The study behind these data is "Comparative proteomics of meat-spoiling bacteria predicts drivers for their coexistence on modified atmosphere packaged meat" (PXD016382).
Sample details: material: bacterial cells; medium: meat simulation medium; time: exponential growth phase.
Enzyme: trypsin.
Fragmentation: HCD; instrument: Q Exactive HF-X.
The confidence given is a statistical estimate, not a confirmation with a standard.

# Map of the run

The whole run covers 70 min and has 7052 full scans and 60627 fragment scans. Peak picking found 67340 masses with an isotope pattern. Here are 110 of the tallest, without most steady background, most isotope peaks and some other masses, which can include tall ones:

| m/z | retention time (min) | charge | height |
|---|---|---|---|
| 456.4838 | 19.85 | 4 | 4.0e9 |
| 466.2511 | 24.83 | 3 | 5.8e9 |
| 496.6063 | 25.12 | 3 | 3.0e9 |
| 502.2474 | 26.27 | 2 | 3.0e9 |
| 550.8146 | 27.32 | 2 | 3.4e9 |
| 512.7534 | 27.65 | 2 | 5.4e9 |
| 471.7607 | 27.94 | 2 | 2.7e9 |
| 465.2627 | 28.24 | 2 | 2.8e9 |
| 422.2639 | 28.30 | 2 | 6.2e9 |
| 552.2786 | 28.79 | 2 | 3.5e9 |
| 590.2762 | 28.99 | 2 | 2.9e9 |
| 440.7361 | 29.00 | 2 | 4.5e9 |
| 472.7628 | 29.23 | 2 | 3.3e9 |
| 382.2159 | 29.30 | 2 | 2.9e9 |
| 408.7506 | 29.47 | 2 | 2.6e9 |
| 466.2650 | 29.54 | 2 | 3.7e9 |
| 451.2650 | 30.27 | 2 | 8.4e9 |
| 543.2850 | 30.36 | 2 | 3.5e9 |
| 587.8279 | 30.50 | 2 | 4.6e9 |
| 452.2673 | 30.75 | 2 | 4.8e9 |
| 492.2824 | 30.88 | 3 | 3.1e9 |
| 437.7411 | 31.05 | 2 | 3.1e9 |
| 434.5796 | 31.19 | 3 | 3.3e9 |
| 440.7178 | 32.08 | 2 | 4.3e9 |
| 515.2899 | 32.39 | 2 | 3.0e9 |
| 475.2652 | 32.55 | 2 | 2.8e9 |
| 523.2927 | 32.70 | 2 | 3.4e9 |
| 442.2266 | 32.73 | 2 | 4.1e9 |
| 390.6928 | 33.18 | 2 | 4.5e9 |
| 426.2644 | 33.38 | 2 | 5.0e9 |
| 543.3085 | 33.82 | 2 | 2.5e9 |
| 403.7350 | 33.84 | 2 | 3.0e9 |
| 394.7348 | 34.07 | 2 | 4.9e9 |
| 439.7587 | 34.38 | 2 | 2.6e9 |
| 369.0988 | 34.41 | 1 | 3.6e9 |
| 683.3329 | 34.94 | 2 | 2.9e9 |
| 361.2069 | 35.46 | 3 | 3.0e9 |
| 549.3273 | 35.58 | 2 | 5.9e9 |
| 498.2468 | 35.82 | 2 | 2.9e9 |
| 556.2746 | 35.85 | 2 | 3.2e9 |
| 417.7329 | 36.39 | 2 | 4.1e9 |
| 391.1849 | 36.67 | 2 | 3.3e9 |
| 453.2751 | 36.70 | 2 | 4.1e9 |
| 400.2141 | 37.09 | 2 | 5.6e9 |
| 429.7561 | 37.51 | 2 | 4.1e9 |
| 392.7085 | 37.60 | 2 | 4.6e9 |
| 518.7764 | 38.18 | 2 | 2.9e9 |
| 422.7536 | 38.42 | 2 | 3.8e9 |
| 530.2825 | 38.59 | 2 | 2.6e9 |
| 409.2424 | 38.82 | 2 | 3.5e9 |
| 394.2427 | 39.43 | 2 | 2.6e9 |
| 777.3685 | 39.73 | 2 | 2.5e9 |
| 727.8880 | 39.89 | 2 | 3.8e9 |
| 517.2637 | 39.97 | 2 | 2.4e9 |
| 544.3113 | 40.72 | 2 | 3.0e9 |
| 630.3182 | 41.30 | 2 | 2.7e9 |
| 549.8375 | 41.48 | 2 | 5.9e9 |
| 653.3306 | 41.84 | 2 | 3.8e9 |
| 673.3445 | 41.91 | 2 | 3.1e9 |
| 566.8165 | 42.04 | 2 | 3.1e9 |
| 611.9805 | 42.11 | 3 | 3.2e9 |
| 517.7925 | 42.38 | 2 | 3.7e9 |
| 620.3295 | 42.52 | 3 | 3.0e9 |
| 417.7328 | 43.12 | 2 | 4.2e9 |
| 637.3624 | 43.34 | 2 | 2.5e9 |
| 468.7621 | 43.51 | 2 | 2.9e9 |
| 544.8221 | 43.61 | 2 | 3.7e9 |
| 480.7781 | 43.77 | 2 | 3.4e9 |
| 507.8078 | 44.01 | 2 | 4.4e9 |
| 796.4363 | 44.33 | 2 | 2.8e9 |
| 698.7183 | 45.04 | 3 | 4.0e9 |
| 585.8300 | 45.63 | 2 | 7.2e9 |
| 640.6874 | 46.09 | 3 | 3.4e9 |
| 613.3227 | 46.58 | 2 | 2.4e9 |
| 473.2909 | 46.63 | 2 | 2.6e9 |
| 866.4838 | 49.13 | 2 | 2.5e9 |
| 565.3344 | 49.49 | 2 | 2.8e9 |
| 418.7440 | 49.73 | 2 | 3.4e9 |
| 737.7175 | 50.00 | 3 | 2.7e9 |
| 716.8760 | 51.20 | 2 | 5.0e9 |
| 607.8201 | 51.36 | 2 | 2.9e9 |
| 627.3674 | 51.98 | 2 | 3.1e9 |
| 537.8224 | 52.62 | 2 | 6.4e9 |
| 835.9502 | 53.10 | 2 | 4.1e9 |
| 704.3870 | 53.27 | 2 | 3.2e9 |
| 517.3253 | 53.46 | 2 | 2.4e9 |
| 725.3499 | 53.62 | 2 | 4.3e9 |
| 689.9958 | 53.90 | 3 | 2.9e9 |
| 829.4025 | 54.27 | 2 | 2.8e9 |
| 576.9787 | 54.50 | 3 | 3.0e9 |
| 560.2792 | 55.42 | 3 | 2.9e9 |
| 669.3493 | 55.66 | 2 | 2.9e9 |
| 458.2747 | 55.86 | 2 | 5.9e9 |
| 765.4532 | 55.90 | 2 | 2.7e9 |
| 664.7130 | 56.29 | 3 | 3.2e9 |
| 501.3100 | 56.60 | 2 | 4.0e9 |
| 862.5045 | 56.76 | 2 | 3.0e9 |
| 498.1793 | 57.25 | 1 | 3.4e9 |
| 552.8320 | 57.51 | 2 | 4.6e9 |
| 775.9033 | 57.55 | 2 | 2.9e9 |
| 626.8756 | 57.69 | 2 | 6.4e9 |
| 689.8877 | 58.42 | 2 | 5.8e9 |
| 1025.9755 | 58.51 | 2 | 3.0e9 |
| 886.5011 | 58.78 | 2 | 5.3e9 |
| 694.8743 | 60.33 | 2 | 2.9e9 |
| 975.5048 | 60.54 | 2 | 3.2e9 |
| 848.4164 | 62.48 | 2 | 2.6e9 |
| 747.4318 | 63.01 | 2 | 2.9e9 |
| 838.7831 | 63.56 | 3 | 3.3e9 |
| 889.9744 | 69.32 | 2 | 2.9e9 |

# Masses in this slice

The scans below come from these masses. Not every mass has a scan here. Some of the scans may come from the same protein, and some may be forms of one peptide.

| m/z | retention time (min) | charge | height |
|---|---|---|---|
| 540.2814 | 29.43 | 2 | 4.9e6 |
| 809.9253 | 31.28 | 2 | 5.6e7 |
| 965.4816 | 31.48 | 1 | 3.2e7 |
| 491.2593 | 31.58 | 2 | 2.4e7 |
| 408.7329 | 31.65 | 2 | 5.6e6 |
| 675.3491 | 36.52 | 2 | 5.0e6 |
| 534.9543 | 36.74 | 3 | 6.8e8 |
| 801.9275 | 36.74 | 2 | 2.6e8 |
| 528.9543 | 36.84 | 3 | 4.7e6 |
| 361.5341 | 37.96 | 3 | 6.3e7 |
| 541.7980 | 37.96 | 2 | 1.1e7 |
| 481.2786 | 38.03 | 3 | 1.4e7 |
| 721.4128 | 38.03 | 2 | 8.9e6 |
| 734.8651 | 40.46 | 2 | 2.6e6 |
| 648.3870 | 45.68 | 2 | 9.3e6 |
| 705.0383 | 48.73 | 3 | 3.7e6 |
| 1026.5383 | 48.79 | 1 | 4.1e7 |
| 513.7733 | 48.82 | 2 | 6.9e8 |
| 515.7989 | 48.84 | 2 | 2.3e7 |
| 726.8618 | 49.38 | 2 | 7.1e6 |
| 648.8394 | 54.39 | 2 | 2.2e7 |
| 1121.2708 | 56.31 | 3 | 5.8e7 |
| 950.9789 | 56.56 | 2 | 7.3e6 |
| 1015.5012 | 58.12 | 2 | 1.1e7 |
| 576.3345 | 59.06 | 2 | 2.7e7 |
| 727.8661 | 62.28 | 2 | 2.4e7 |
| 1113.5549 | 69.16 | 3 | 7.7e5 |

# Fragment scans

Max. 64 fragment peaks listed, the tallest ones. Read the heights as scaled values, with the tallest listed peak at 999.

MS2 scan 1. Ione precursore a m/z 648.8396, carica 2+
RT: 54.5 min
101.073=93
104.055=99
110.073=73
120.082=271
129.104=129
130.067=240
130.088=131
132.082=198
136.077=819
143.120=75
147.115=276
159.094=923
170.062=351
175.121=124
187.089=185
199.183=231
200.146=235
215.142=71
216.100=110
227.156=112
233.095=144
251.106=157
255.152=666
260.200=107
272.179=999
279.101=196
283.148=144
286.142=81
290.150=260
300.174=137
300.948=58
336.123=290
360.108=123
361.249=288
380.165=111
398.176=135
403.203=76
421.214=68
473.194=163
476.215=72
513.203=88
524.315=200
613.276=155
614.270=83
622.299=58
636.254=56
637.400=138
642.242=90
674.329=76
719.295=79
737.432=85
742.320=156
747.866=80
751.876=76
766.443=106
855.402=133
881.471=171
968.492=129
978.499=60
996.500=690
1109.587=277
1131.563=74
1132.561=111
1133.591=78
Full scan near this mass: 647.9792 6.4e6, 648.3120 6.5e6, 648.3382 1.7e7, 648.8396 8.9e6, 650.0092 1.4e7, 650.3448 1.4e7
Best hit: WLDDELYTIK with an M+1 precursor
Conf.: firm
Fragment matches:
a2	272.179
imm(W)	159.094
imm(Y)	136.077
y8	996.500
y3	361.249
y9	1109.587
y1	147.115
y4	524.315
y7	881.471
internal-LDDE	473.194
y5	637.400
b2	300.174
y1-NH3	130.088
y1-H2O	129.104
internal-DDE	360.108
y2	260.200
y6	766.443
internal-TI	215.142
y8-H2O	978.499

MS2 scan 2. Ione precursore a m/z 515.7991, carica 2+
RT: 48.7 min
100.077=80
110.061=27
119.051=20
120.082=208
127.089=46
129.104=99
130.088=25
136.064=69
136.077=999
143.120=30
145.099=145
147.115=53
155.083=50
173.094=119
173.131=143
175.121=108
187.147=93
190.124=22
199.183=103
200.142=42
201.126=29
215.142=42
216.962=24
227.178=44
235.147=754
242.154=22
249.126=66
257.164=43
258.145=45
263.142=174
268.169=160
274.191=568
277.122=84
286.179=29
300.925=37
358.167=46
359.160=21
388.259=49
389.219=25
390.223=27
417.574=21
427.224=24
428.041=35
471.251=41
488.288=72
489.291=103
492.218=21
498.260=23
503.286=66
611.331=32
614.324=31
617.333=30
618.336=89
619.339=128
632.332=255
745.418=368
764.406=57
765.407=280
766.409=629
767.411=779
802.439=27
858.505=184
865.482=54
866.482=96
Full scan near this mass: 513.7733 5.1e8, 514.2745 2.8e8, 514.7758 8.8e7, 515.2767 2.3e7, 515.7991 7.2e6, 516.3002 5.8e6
Best hit: ATLLEDLQK
Conf.: firm
Fragment matches:
y6	745.418
y5	632.332
y7	858.505
b3-H2O	268.169
a2	145.099
b2	173.094
y1-H2O	129.104
y4	503.286
y1	147.115
b2-H2O	155.083
y3	388.259
y2-NH3	258.145
y2-H2O	257.164
y5-H2O	614.324
b3	286.179
y1-NH3	130.088

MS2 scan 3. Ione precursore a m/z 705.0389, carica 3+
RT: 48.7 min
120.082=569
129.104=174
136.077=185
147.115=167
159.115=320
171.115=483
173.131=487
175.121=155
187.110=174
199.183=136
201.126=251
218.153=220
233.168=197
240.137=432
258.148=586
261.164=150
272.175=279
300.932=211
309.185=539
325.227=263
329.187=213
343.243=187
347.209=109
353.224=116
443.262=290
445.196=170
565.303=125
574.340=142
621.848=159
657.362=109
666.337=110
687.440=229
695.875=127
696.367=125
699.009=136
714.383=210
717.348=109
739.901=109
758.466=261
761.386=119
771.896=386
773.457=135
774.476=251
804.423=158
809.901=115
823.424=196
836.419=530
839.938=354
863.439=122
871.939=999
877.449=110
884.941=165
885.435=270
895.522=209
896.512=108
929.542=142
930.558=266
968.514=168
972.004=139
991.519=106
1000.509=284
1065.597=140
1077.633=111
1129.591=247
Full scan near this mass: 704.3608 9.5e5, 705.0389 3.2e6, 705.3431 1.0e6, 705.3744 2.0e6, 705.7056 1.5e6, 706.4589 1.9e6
Best hit: IGSIAEDNALSM(+15.99)HALNLTAR
Conf.: firm
Fragment matches:
y16^2	871.939
b3	258.148
y15^2	836.419
b2	171.115
b3-H2O	240.137
y14^2	771.896
y16-CH4SO^2	839.938
y4-NH3	443.262
y19^2	1000.509
y7	758.466
y10	1129.591
internal-NLT	329.187
y13^2	714.383
y8	895.522
y19-CH4SO^2	968.514
y11^2	621.848
y15-CH4SO^2	804.423
y1	175.121
y5	574.340
y10-CH4SO	1065.597
y18^2	972.004
y10^2	565.303
b15-H2O^2	761.386
b4-H2O	353.224
y12^2	657.362
y3	347.209
y14-CH4SO^2	739.901

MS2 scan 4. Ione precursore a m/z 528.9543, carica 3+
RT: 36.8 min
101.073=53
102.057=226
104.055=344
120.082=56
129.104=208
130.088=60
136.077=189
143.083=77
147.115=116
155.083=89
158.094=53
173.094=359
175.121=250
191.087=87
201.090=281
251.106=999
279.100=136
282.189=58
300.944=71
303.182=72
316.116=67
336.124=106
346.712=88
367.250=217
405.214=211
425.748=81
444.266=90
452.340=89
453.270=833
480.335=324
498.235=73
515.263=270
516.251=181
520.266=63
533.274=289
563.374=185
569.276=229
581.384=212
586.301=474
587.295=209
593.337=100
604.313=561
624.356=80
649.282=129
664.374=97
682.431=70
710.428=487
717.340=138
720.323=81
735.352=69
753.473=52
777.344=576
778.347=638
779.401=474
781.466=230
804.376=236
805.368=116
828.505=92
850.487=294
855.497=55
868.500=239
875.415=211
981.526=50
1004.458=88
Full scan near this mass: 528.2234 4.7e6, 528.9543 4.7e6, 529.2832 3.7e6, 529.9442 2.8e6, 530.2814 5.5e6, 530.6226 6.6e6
Best hit: RPIITEAS(-18.01)MAQTER
Conf.: fair
Fragment matches:
y5	604.313
b6	710.428
y5-H2O	586.301
internal-EA-CO	173.094
imm(M)	104.055
b4	480.335
b8	850.487
y4	533.274
internal-EA	201.090
y4-H2O	515.263
y1	175.121
y7	804.376
b7	781.466
imm(E)	102.057
b3	367.250
b5	581.384
y8	875.415
y3	405.214
b5-H2O	563.374
y4-NH3	516.251
y6-H2O	717.340
a4	452.340
b6-H2O^2	346.712
y9	1004.458
b8^2	425.748
a6	682.431
y6	735.352
b5-H2O^2	282.189
y1-NH3	158.094
imm(Q)	101.073
a7	753.473
b9	981.526

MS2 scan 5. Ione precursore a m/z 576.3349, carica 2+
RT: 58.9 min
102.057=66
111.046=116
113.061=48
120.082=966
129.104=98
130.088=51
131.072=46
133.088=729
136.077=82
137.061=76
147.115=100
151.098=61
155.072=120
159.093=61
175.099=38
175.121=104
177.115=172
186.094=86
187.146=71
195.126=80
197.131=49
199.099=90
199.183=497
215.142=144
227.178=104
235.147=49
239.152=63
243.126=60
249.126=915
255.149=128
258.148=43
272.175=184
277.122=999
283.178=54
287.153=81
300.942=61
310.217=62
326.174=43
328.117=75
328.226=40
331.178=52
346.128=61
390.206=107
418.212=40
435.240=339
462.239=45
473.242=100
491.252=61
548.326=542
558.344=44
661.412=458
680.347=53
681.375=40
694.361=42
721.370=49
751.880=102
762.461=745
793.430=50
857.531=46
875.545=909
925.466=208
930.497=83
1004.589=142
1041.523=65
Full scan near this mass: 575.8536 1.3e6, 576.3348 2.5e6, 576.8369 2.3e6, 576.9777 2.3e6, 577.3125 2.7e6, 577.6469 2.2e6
Best hit: FELTLLYPR
Conf.: firm
Fragment matches:
b2	277.122
imm(F)	120.082
a2	249.126
y7	875.545
y6	762.461
y4	548.326
y5	661.412
y3	435.240
y2	272.175
internal-LT	215.142
y8	1004.589
y2-NH3	255.149
b3	390.206
y1	175.121
b4-H2O	473.242
imm(Y)	136.077
internal-LT-CO	187.146
imm(E)	102.057
internal-LTL-H2O	310.217
b4	491.252
internal-LT-H2O	197.131
y7-H2O	857.531
y3-NH3	418.212
internal-LTL	328.226
Probable second peptide in the scan: LIDTEVQHLAFWEK [z=3] - y1 147.115, b2 227.178, y3 462.239, y5 680.347, y6 793.430, y7 930.497

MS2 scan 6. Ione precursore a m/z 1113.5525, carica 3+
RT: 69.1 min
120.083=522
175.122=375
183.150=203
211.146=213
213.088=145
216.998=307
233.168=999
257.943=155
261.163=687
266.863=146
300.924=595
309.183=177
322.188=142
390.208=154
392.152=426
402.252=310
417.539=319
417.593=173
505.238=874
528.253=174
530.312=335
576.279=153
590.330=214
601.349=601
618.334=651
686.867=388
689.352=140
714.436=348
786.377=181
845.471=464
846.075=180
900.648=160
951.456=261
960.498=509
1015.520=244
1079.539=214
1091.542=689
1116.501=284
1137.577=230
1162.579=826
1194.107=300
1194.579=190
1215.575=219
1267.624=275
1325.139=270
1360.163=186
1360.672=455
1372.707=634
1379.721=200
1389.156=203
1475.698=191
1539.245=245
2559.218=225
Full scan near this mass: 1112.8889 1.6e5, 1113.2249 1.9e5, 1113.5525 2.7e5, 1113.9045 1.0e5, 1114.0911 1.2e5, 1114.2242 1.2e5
Best hit: IFEDIADFLDEKLGN(+0.98)EDPIAMDMLAQQVR with an M+1 precursor
Conf.: good
Fragment matches:
a2	233.168
b4	505.238
y10	1162.579
y9	1091.542
b2	261.163
y12	1372.707
y5	601.349
imm(F)	120.083
y8	960.498
y7	845.471
y24^2	1360.672
internal-FED	392.152
y12^2	686.867
y1	175.122
y6	714.436
y4	530.312
y3	402.252
y21^2	1194.107
y22^2	1267.624
y23^2	1325.139
b8	951.456
y27^2	1539.245
y18^2	1015.520
b19-H2O^2	1079.539
internal-PI	211.146
internal-PI-CO	183.150
b24-H2O^2	1360.163
b7-H2O	786.377
internal-PIAMD	528.253
b3	390.208
internal-DP	213.088
b6	689.352

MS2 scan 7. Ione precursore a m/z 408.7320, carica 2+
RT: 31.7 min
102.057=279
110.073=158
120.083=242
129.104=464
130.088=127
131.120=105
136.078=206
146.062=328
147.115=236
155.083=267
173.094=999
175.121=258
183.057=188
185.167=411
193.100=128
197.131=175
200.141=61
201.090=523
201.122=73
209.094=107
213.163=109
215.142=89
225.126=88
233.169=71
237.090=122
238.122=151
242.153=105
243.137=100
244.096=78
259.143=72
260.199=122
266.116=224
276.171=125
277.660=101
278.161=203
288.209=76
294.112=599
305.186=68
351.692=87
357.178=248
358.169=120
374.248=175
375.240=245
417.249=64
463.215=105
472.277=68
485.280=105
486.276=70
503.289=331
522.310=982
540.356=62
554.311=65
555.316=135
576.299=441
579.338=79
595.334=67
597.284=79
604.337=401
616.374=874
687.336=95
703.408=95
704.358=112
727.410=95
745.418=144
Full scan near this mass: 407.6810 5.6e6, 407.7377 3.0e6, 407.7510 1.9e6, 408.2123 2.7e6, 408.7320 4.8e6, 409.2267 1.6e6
Best hit: AEIENIK
Conf.: fair
Not ruled out: AELENLK - speculative
Mass alone cannot separate the I and L versions.
Fragment matches (best match):
a2	173.094
y5	616.374
b2	201.090
y1-H2O	129.104
y4	503.289
imm(E)	102.057
internal-IEN	357.178
y1	147.115
y3	374.248
y6	745.418
y1-NH3	130.088
y2	260.199
y4-H2O	485.280
y6-H2O	727.410

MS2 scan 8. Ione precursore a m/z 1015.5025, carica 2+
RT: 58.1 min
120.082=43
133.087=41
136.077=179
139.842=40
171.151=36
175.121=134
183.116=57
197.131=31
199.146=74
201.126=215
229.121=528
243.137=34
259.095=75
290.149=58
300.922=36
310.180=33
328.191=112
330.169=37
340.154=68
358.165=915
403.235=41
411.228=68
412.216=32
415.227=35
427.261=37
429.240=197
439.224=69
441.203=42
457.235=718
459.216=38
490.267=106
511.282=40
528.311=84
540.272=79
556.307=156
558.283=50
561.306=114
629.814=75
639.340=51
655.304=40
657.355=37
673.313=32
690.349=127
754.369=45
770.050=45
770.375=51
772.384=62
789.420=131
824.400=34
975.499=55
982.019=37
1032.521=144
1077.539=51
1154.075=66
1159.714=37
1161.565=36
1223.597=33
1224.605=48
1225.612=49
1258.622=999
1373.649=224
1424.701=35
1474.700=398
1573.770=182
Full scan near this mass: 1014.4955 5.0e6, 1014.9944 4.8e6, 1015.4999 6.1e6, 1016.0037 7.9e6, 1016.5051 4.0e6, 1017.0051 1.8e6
Best hit: VEEVVTDPEGWVEASIDR
Conf.: firm
Fragment matches:
y11	1258.622
b3	358.165
b4	457.235
b2	229.121
y13	1474.700
y12	1373.649
a2	201.126
a4	429.240
y14	1573.770
b5	556.307
y9	1032.521
y1	175.121
y7	789.420
y6	690.349
y5	561.306
internal-EVV	328.191
y4	490.267
a5	528.311
internal-EE	259.095
y11^2	629.814
internal-VV	199.146
b4-H2O	439.224
b3-H2O	340.154
b7	772.384
y2	290.149
y8	975.499
b6-H2O	639.340
b7-H2O	754.369
y3	403.235
a3	330.169
b6	657.355
internal-VV-CO	171.151
y10	1161.565
internal-EVV-H2O	310.180

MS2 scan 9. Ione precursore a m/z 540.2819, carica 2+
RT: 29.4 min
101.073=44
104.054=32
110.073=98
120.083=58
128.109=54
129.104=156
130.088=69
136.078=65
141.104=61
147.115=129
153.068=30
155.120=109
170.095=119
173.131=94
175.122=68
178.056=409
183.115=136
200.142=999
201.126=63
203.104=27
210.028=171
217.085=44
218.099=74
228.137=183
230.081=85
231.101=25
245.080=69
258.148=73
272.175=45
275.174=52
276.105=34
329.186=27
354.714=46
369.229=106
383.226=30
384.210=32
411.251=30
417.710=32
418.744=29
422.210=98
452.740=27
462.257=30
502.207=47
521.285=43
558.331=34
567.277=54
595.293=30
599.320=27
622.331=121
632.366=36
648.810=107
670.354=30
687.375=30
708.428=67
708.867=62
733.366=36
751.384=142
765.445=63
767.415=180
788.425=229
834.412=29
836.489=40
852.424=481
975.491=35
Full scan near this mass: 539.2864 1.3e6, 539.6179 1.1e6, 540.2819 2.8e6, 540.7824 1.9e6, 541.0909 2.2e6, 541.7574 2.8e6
Best hit: NITETVM(+15.99)QK
Conf.: firm
Fragment matches:
a2	200.142
y7	852.424
y7-CH4SO	788.425
b2	228.137
y1-H2O	129.104
y1	147.115
y5	622.331
y3	422.210
y2-NH3	258.148
y1-NH3	130.088
y2	275.174
imm(Q)	101.073
y4	521.285
y6-H2O	733.366
y5-CH4SO	558.331
imm(M)	104.054
y7-H2O^2	417.710
y6-CH4SO	687.375
y7-H2O	834.412
b3	329.186

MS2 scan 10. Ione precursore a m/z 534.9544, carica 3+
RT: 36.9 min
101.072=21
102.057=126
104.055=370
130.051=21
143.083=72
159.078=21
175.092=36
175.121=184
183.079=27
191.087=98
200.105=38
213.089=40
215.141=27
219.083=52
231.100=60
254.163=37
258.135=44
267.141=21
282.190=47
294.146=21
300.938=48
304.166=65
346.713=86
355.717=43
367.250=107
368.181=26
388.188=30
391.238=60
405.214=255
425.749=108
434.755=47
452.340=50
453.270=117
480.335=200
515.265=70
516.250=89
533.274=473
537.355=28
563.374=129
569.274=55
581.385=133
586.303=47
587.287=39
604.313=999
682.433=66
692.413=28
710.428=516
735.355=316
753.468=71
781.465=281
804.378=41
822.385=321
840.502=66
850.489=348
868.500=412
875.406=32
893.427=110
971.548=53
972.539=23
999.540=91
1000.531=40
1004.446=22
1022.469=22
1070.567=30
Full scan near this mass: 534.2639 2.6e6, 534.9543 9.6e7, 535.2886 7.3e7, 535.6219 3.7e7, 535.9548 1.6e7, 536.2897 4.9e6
Best hit: RPIITEASMAQTER
Conf.: firm
Fragment matches:
y5	604.313
b6	710.428
y4	533.274
b8	868.500
imm(M)	104.055
b8-H2O	850.489
y7	822.385
y6	735.355
b7	781.465
y3	405.214
b4	480.335
y1	175.121
b5	581.385
b5-H2O	563.374
imm(E)	102.057
y8	893.427
b8-H2O^2	425.749
b3	367.250
internal-SM-CO	191.087
b9	999.540
y4-NH3	516.250
b6-H2O^2	346.713
a7	753.468
y4-H2O	515.265
a6	682.433
a8	840.502
y2	304.166
internal-TE	231.100
b7^2	391.238
a9	971.548
internal-SM	219.083
a4	452.340
y5-H2O	586.303
b8^2	434.755
b5-H2O^2	282.190
y4-H2O^2	258.135
b6^2	355.717
y7-H2O	804.378
internal-TE-H2O	213.089
y5-NH3	587.287
internal-AQ	200.105
b2	254.163
y3-NH3	388.188
b6-H2O	692.413
internal-IT	215.141
y6^2	368.181
y9	1022.469
y4^2	267.141
imm(Q)	101.072
y5-NH3^2	294.146
internal-AS	159.078

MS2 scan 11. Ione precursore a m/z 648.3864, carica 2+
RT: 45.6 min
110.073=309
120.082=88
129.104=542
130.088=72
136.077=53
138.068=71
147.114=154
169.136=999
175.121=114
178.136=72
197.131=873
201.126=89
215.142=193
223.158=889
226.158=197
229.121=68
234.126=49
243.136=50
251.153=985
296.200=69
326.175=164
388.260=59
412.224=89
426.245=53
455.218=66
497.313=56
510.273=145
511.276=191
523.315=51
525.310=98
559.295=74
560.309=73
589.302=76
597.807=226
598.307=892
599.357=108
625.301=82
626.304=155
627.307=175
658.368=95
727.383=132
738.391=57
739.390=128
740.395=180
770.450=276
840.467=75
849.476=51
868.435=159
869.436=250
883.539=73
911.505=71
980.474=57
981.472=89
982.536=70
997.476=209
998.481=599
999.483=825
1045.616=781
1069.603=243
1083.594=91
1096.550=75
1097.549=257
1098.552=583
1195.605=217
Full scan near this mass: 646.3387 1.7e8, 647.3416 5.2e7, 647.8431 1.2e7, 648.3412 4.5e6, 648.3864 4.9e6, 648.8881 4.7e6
Best hit: HLPVSQFVIGAK
Conf.: good
Fragment matches:
b2	251.153
a2	223.158
y10	1045.616
y1-H2O	129.104
imm(H)	110.073
y1	147.114
internal-PVSQFV	658.368
internal-PVSQ	412.224
y2-NH3	201.126
imm(F)	120.082
internal-PVSQF	559.295
y1-NH3	130.088
y4	388.260
y10^2	523.315
Probable second peptide in the scan: ELTNDSTVTAAIGSHIADK [z=3] - b2 243.136, y7 727.383, y8 840.467, y9 911.505, y10 982.536, y11 1083.594

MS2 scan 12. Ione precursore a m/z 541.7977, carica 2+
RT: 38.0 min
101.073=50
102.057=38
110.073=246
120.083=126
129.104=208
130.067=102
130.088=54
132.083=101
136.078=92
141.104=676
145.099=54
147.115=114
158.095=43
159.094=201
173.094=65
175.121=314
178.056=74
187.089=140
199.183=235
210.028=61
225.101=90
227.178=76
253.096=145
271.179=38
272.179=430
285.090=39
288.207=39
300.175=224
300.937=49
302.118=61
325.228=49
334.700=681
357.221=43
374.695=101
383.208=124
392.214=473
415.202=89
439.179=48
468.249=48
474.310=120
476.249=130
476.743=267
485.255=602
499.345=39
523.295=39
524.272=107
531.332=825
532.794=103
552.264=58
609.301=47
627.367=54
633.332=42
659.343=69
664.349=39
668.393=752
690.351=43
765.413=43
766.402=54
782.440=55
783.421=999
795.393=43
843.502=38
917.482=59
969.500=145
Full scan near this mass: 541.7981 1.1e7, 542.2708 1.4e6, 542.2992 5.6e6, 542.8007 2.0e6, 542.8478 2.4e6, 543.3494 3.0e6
Best hit: WIHVAGTNGK
Conf.: good
Fragment matches:
y8	783.421
y8^2	392.214
a2	272.179
imm(H)	110.073
b2	300.175
y1-H2O	129.104
imm(W)	159.094
y5	476.249
b7^2	383.208
y1	147.115
prec-H2O^2	532.794
y1-NH3	130.088
b7	765.413

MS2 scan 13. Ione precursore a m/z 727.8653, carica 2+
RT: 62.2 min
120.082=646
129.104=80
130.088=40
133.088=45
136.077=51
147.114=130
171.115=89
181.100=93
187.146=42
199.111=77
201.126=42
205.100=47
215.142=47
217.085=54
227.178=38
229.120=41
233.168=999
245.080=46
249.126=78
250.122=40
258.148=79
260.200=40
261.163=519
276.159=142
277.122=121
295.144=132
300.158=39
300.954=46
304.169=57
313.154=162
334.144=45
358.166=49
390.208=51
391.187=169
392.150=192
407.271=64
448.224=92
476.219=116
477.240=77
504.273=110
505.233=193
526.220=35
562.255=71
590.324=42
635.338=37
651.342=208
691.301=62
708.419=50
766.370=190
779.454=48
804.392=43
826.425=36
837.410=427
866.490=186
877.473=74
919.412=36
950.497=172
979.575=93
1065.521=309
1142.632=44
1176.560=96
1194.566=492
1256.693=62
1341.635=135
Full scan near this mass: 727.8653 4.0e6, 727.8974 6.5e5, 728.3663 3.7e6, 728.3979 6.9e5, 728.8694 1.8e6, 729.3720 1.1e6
Best hit: IFEDIADFLDEK
Conf.: firm
Fragment matches:
a2	233.168
imm(F)	120.082
b2	261.163
y10	1194.566
y7	837.410
y9	1065.521
y5	651.342
b4	505.233
internal-FED	392.150
y6	766.370
y8	950.497
y3	391.187
y2	276.159
y11	1341.635
y1	147.114
internal-FE	277.122
y4	504.273
y10-H2O	1176.560
y1-H2O	129.104
y2-H2O	258.148
internal-FE-CO	249.126
a4	477.240
internal-ED-CO	217.085
b3	390.208
internal-EDI	358.166
internal-ED	245.080
internal-ADF	334.144
b7	804.392
internal-DI-CO	201.126
internal-DI	229.120
y1-NH3	130.088
internal-DIA	300.158

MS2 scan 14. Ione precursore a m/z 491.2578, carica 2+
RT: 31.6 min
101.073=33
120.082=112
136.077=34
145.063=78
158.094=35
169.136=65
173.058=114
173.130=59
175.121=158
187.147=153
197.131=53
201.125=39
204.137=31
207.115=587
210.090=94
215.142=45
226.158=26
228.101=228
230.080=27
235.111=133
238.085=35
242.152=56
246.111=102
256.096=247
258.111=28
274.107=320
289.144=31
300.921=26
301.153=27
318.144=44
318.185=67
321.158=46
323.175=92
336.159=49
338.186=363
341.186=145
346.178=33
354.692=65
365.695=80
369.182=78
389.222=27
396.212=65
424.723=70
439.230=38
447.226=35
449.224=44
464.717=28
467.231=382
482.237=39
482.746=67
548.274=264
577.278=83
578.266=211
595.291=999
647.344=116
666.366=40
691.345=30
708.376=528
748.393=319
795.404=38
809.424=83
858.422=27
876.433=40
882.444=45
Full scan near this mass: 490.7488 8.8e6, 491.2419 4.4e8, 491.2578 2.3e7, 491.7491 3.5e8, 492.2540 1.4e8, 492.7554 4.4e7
Best hit: VSESIQYR
Conf.: good
Fragment matches:
y2	338.186
y1	175.121
prec-NH3^2	482.746
y2-NH3	321.158
y7	882.444
y3-NH3	449.224
y5	666.366
y6	795.404
y1-NH3	158.094
imm(Y)	136.077
imm(Q)	101.073
Probable second peptide in the scan: DGTLQEYR [z=2] - b2 173.058, b3 274.107, y3 467.231, y4 595.291, y5 708.376, y6 809.424

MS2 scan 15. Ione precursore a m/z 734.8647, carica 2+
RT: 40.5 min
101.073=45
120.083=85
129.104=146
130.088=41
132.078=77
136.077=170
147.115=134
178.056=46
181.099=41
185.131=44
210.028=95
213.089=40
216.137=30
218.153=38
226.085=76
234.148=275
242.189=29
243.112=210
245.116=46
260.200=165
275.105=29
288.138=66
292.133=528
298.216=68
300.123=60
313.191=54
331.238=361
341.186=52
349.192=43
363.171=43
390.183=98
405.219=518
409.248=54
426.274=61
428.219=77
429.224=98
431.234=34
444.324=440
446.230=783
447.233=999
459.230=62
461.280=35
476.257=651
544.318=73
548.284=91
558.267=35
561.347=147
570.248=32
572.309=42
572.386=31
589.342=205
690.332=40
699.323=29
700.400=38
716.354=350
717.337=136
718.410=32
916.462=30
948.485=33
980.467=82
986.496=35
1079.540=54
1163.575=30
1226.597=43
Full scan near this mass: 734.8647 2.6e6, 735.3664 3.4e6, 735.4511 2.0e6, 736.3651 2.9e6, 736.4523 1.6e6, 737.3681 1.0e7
Best hit: NQFVDM(+15.99)QAAVMAK
Conf.: good
Fragment matches:
b2	243.112
y1-H2O	129.104
y1	147.115
b3	390.183
imm(F)	120.083
y9	980.467
b2-NH3	226.085
y10	1079.540
imm(Q)	101.073
y11	1226.597
y3	349.192
y1-NH3	130.088
y2	218.153
y4-NH3	431.234
y9-CH4SO	916.462

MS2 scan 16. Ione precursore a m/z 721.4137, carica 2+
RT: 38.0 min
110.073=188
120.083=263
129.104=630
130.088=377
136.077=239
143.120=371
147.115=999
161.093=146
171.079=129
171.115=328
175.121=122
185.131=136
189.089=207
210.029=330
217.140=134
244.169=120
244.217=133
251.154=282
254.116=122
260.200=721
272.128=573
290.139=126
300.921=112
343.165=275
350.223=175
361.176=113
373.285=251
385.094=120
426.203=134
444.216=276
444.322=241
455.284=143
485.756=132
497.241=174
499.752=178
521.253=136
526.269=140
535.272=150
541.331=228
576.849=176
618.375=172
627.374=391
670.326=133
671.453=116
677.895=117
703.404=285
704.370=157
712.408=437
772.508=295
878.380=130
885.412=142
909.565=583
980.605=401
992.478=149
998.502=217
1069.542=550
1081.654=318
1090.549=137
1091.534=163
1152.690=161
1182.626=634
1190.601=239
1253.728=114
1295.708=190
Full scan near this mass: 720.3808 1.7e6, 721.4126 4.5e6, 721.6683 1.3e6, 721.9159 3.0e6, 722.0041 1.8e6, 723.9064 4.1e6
Best hit: STTATAHTNIALIK
Conf.: firm
Fragment matches:
y1	147.115
y2	260.200
b12	1182.626
y1-H2O	129.104
y8	909.565
b3-H2O	272.128
b11	1069.542
prec-H2O^2	712.408
y9	980.605
y12^2	627.374
y1-NH3	130.088
y10	1081.654
y7	772.508
b5-H2O	444.216
b4-H2O	343.165
y3	373.285
y4	444.322
y10^2	541.331
b10	998.502
b2	189.089
b13	1295.708
imm(H)	110.073
b10^2	499.752
y11^2	576.849
y12-H2O^2	618.375
y11	1152.690
b11^2	535.272
a2	161.093
y8^2	455.284
b9	885.412
b11-H2O^2	526.269
internal-IA	185.131
b7	670.326
b2-H2O	171.079
b3	290.139
y13^2	677.895
y6	671.453
y12	1253.728
b4	361.176

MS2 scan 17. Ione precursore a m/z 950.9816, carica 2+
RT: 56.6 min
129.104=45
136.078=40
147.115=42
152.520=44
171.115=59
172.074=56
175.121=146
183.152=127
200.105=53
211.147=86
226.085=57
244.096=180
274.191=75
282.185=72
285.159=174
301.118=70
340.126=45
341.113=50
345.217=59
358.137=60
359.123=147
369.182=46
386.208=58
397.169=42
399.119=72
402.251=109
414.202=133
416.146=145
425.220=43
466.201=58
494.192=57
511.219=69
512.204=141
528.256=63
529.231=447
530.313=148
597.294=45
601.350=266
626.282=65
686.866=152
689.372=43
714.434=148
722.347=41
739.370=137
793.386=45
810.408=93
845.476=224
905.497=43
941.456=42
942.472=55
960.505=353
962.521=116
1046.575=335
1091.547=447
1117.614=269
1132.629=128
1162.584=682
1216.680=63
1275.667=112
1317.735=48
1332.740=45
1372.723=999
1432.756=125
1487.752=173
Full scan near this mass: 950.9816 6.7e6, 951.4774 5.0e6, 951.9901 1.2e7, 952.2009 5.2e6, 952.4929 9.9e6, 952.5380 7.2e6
Best hit: LGNEDPIAMDMLAQQVR
Conf.: firm
Fragment matches:
y12	1372.723
y10	1162.584
y9	1091.547
b5	529.231
y8	960.505
y5	601.350
y7	845.476
internal-NE	244.096
b3	285.159
y13	1487.752
y12^2	686.866
y4	530.313
y6	714.434
internal-NED	359.123
y1	175.121
internal-GNED	416.146
b5-NH3	512.204
b7	739.370
b4	414.202
internal-PI-CO	183.152
y11	1275.667
y3	402.251
b8	810.408
internal-PI	211.147
y2	274.191
internal-PIA	282.185
internal-GNE	301.118
b5-H2O	511.219
b6	626.282
internal-PIAMD	528.256
b2	171.115
a4	386.208
internal-NE-H2O	226.085
internal-GN	172.074
prec-NH3^2	942.472
internal-NED-H2O	341.113
b8-NH3	793.386
b9	941.456
b7-NH3	722.347
Probable second peptide in the scan: AQVAAESLGLGSVTMAGALR [z=2] - b2 200.105, y9 905.497, y10 962.521, y12 1132.629, y14 1332.740

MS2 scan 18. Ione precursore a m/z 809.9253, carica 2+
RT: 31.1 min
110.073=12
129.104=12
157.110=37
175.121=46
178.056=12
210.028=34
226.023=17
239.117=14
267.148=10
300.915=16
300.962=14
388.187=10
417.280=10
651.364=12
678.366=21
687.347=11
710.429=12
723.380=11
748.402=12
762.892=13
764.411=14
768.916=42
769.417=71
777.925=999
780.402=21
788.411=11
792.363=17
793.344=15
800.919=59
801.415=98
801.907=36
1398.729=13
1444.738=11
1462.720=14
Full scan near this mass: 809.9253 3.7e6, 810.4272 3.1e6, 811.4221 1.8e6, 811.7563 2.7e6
Best hit: RPIITEASM(+15.99)AQTER
Conf.: tentative
Fragment matches:
prec-NH3^2	801.415
prec-H2O^2	800.919
y1	175.121
y13	1462.720
y13-CH4SO	1398.729
b6	710.429
b13	1444.738
y6-CH4SO	687.347
y3-NH3	388.187

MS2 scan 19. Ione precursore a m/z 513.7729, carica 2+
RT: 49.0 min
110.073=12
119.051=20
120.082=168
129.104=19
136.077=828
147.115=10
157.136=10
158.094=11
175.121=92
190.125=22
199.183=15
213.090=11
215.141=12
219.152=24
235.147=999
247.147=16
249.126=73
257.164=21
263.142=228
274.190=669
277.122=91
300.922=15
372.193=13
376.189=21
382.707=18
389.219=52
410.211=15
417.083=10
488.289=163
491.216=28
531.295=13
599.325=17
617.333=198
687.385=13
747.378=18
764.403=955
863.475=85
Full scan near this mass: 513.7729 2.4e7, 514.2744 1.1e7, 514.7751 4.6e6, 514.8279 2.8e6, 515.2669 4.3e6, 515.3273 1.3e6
Best hit: YVFEVDVR
Conf.: firm
Fragment matches:
a2	235.147
y6	764.403
imm(Y)	136.077
y2	274.190
b2	263.142
y5	617.333
imm(F)	120.082
y4	488.289
y1	175.121
internal-FE	277.122
y7	863.475
internal-FE-CO	249.126
y3	389.219
internal-FEVD	491.216
internal-VF-CO	219.152
y2-NH3	257.164
internal-VFE	376.189
y6-NH3	747.378
y6^2	382.707
y5-H2O	599.325
internal-VF	247.147
b3	410.211
y3-NH3	372.193
y1-NH3	158.094

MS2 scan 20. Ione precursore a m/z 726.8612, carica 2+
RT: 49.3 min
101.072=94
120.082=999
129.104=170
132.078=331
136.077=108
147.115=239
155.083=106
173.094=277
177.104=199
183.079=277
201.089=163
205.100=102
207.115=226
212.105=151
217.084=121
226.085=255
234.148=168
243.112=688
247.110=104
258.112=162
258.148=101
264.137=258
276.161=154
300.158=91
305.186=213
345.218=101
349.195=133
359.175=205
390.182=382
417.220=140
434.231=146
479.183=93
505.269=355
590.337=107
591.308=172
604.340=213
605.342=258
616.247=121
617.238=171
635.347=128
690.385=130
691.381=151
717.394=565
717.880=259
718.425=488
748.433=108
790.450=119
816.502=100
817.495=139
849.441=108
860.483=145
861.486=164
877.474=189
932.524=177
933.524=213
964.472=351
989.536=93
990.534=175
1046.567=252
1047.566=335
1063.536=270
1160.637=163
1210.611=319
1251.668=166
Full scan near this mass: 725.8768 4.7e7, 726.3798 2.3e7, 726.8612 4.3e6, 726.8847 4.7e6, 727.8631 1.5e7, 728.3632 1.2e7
Relative to scan 15, the neutral mass is about 16.01 Da lighter. Recurring here: scan 15's b2, b3, y1 and y3. Moved by the same mass: that scan's y9 to 964.472, y10 to 1063.536, y11 to 1210.611.
Best hit: NQFVDMQAAVMAK
Conf.: firm
Fragment matches:
imm(F)	120.082
b2	243.112
b3	390.182
y9	964.472
y11	1210.611
y10	1063.536
b2-NH3	226.085
y1	147.115
y1-H2O	129.104
y3	349.195
y8	849.441
y6	590.337
imm(Q)	101.072
Probable second peptide in the scan: EAGFNDVLVAEASK [z=2] - b2 201.089, y2 234.148, b3 258.112, y3 305.186, y4 434.231, y5 505.269, y6 604.340

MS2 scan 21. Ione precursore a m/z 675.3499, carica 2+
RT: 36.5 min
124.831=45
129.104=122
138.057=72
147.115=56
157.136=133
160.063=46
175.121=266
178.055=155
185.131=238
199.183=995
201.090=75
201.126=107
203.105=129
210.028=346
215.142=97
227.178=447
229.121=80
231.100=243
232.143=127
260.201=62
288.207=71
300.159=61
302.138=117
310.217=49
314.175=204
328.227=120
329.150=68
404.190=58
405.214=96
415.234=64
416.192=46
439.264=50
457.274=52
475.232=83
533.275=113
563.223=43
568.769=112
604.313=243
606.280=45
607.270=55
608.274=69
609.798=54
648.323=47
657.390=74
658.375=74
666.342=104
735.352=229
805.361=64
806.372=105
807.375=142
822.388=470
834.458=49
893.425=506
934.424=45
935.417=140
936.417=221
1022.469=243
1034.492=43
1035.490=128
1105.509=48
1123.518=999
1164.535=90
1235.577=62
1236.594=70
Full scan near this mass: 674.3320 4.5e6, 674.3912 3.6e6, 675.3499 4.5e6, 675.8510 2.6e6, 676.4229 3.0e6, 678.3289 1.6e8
Against scan 10, the neutral mass is about 253.16 Da lighter. Shared peaks include scan 10's y1, y3, y4, y5, y6, y7, y8 and y9. Shifted by that mass: that scan's b4 to 227.178 (b2 here), b5 to 328.227 (b3 here), b6 to 457.274 (b4 here).
Best hit: IITEASMAQTER
Conf.: firm
Fragment matches:
y10	1123.518
a2	199.183
y8	893.425
y7	822.388
b2	227.178
y1	175.121
internal-TE	231.100
y9	1022.469
y5	604.313
y6	735.352
internal-TE-CO	203.105
b3	328.227
internal-TEA	302.138
y4	533.275
prec-H2O^2	666.342
internal-IT	215.142
y3	405.214
internal-EA	201.090
y11	1236.594
y7-NH3	805.361
y11-H2O^2	609.798
b4	457.274
b4-H2O	439.264
b3-H2O	310.217
y10-H2O	1105.509

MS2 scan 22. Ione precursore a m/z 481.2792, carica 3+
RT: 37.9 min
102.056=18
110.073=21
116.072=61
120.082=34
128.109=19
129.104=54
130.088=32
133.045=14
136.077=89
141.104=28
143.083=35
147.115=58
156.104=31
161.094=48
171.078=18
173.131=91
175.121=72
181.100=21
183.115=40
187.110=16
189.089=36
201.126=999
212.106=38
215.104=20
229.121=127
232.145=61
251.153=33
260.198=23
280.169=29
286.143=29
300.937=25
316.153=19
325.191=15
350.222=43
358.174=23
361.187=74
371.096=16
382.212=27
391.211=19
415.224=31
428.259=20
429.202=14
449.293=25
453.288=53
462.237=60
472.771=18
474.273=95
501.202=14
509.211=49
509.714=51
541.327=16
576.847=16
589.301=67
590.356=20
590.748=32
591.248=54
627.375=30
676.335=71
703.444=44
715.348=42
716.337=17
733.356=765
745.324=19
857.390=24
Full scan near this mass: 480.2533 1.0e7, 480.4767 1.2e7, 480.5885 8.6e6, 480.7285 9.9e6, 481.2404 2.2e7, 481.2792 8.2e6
Same neutral mass as scan 16, at another charge and at about the same time. Shared peaks include that scan's b2, y1, y2, y10^2, y11^2 and y12^2.
Best hit: STTATAHTNIALIK
Conf.: good
Fragment matches:
y1	147.115
y1-H2O	129.104
a2	161.094
b2	189.089
y1-NH3	130.088
y12^2	627.375
y2	260.198
imm(H)	110.073
b2-H2O	171.078
y11^2	576.847
y10^2	541.327
Probable second peptide in the scan: IHVVLGNDETGER [z=3] - y1 175.121, b2 251.153, b3 350.222, y3 361.187, b4 449.293, y4 462.237

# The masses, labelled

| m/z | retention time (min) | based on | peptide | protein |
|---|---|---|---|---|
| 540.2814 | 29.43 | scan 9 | NITETVM(+15.99)QK | Type I restriction endonuclease subunit R (A0AB35FYQ0) |
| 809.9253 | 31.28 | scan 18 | RPIITEASM(+15.99)AQTER (uncertain) | rplW, if the peptide is right |
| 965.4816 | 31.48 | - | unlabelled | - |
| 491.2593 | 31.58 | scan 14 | VSESIQYR | Type I restriction endonuclease subunit R (A0AB35FYQ0) |
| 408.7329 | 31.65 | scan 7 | AEIENIK (I or L uncertain) | - |
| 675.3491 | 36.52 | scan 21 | IITEASMAQTER | rplW |
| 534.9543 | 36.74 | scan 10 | RPIITEASMAQTER | rplW |
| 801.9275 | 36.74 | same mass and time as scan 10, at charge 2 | RPIITEASMAQTER | rplW |
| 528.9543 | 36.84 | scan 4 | RPIITEAS(-18.01)MAQTER (uncertain) | rplW, if the peptide is right |
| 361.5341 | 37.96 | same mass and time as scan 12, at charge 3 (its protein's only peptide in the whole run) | WIHVAGTNGK | folC (rests on one peptide) |
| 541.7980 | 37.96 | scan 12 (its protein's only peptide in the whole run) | WIHVAGTNGK | folC (rests on one peptide) |
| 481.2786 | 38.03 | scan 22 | STTATAHTNIALIK | mvaD |
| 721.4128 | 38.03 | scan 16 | STTATAHTNIALIK | mvaD |
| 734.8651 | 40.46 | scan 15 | NQFVDM(+15.99)QAAVMAK | mvaD |
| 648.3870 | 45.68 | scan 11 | HLPVSQFVIGAK | Type I restriction endonuclease subunit R (A0AB35FYQ0) |
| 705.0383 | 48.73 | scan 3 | IGSIAEDNALSM(+15.99)HALNLTAR | mvaD |
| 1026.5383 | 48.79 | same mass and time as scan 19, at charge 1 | YVFEVDVR | rplW |
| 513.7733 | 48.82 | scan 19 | YVFEVDVR | rplW |
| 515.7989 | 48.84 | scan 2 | ATLLEDLQK | Type I restriction endonuclease subunit R (A0AB35FYQ0) |
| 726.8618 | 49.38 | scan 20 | NQFVDMQAAVMAK | mvaD |
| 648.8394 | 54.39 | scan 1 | WLDDELYTIK with an M+1 precursor | Type I restriction endonuclease subunit R (A0AB35FYQ0) |
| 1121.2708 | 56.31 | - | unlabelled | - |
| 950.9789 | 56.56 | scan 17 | LGNEDPIAMDMLAQQVR | Type I restriction endonuclease subunit R (A0AB35FYQ0) |
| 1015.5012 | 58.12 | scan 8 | VEEVVTDPEGWVEASIDR | Type I restriction endonuclease subunit R (A0AB35FYQ0) |
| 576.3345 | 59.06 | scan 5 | FELTLLYPR | Type I restriction endonuclease subunit R (A0AB35FYQ0) |
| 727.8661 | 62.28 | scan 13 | IFEDIADFLDEK | Type I restriction endonuclease subunit R (A0AB35FYQ0) |
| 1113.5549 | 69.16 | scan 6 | IFEDIADFLDEKLGN(+0.98)EDPIAMDMLAQQVR with an M+1 precursor | Type I restriction endonuclease subunit R (A0AB35FYQ0) |

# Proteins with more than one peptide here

- Scans 1, 2, 5, 6, 8, 9, 11, 13, 14 and 17: 10 peptides of Type I restriction endonuclease subunit R (KII88_04535, A0AB35FYQ0). These scans cover residues 159-170, 184-192, 195-212, 224-279 and 285-293 of its 309 residues.
- Scans 3, 15, 16, 20 and 22: 3 peptides of diphosphomevalonate decarboxylase (mvaD, A0AB35FZ18). These scans cover residues 2-15, 205-217 and 222-241 of its 316 residues.
- Scans 10, 19 and 21: 3 peptides of Large ribosomal subunit protein uL23 (rplW, A0AB35G0T8). These scans cover residues 9-22 and 25-32 of its 95 residues. Scans 4 and 18 may belong here too.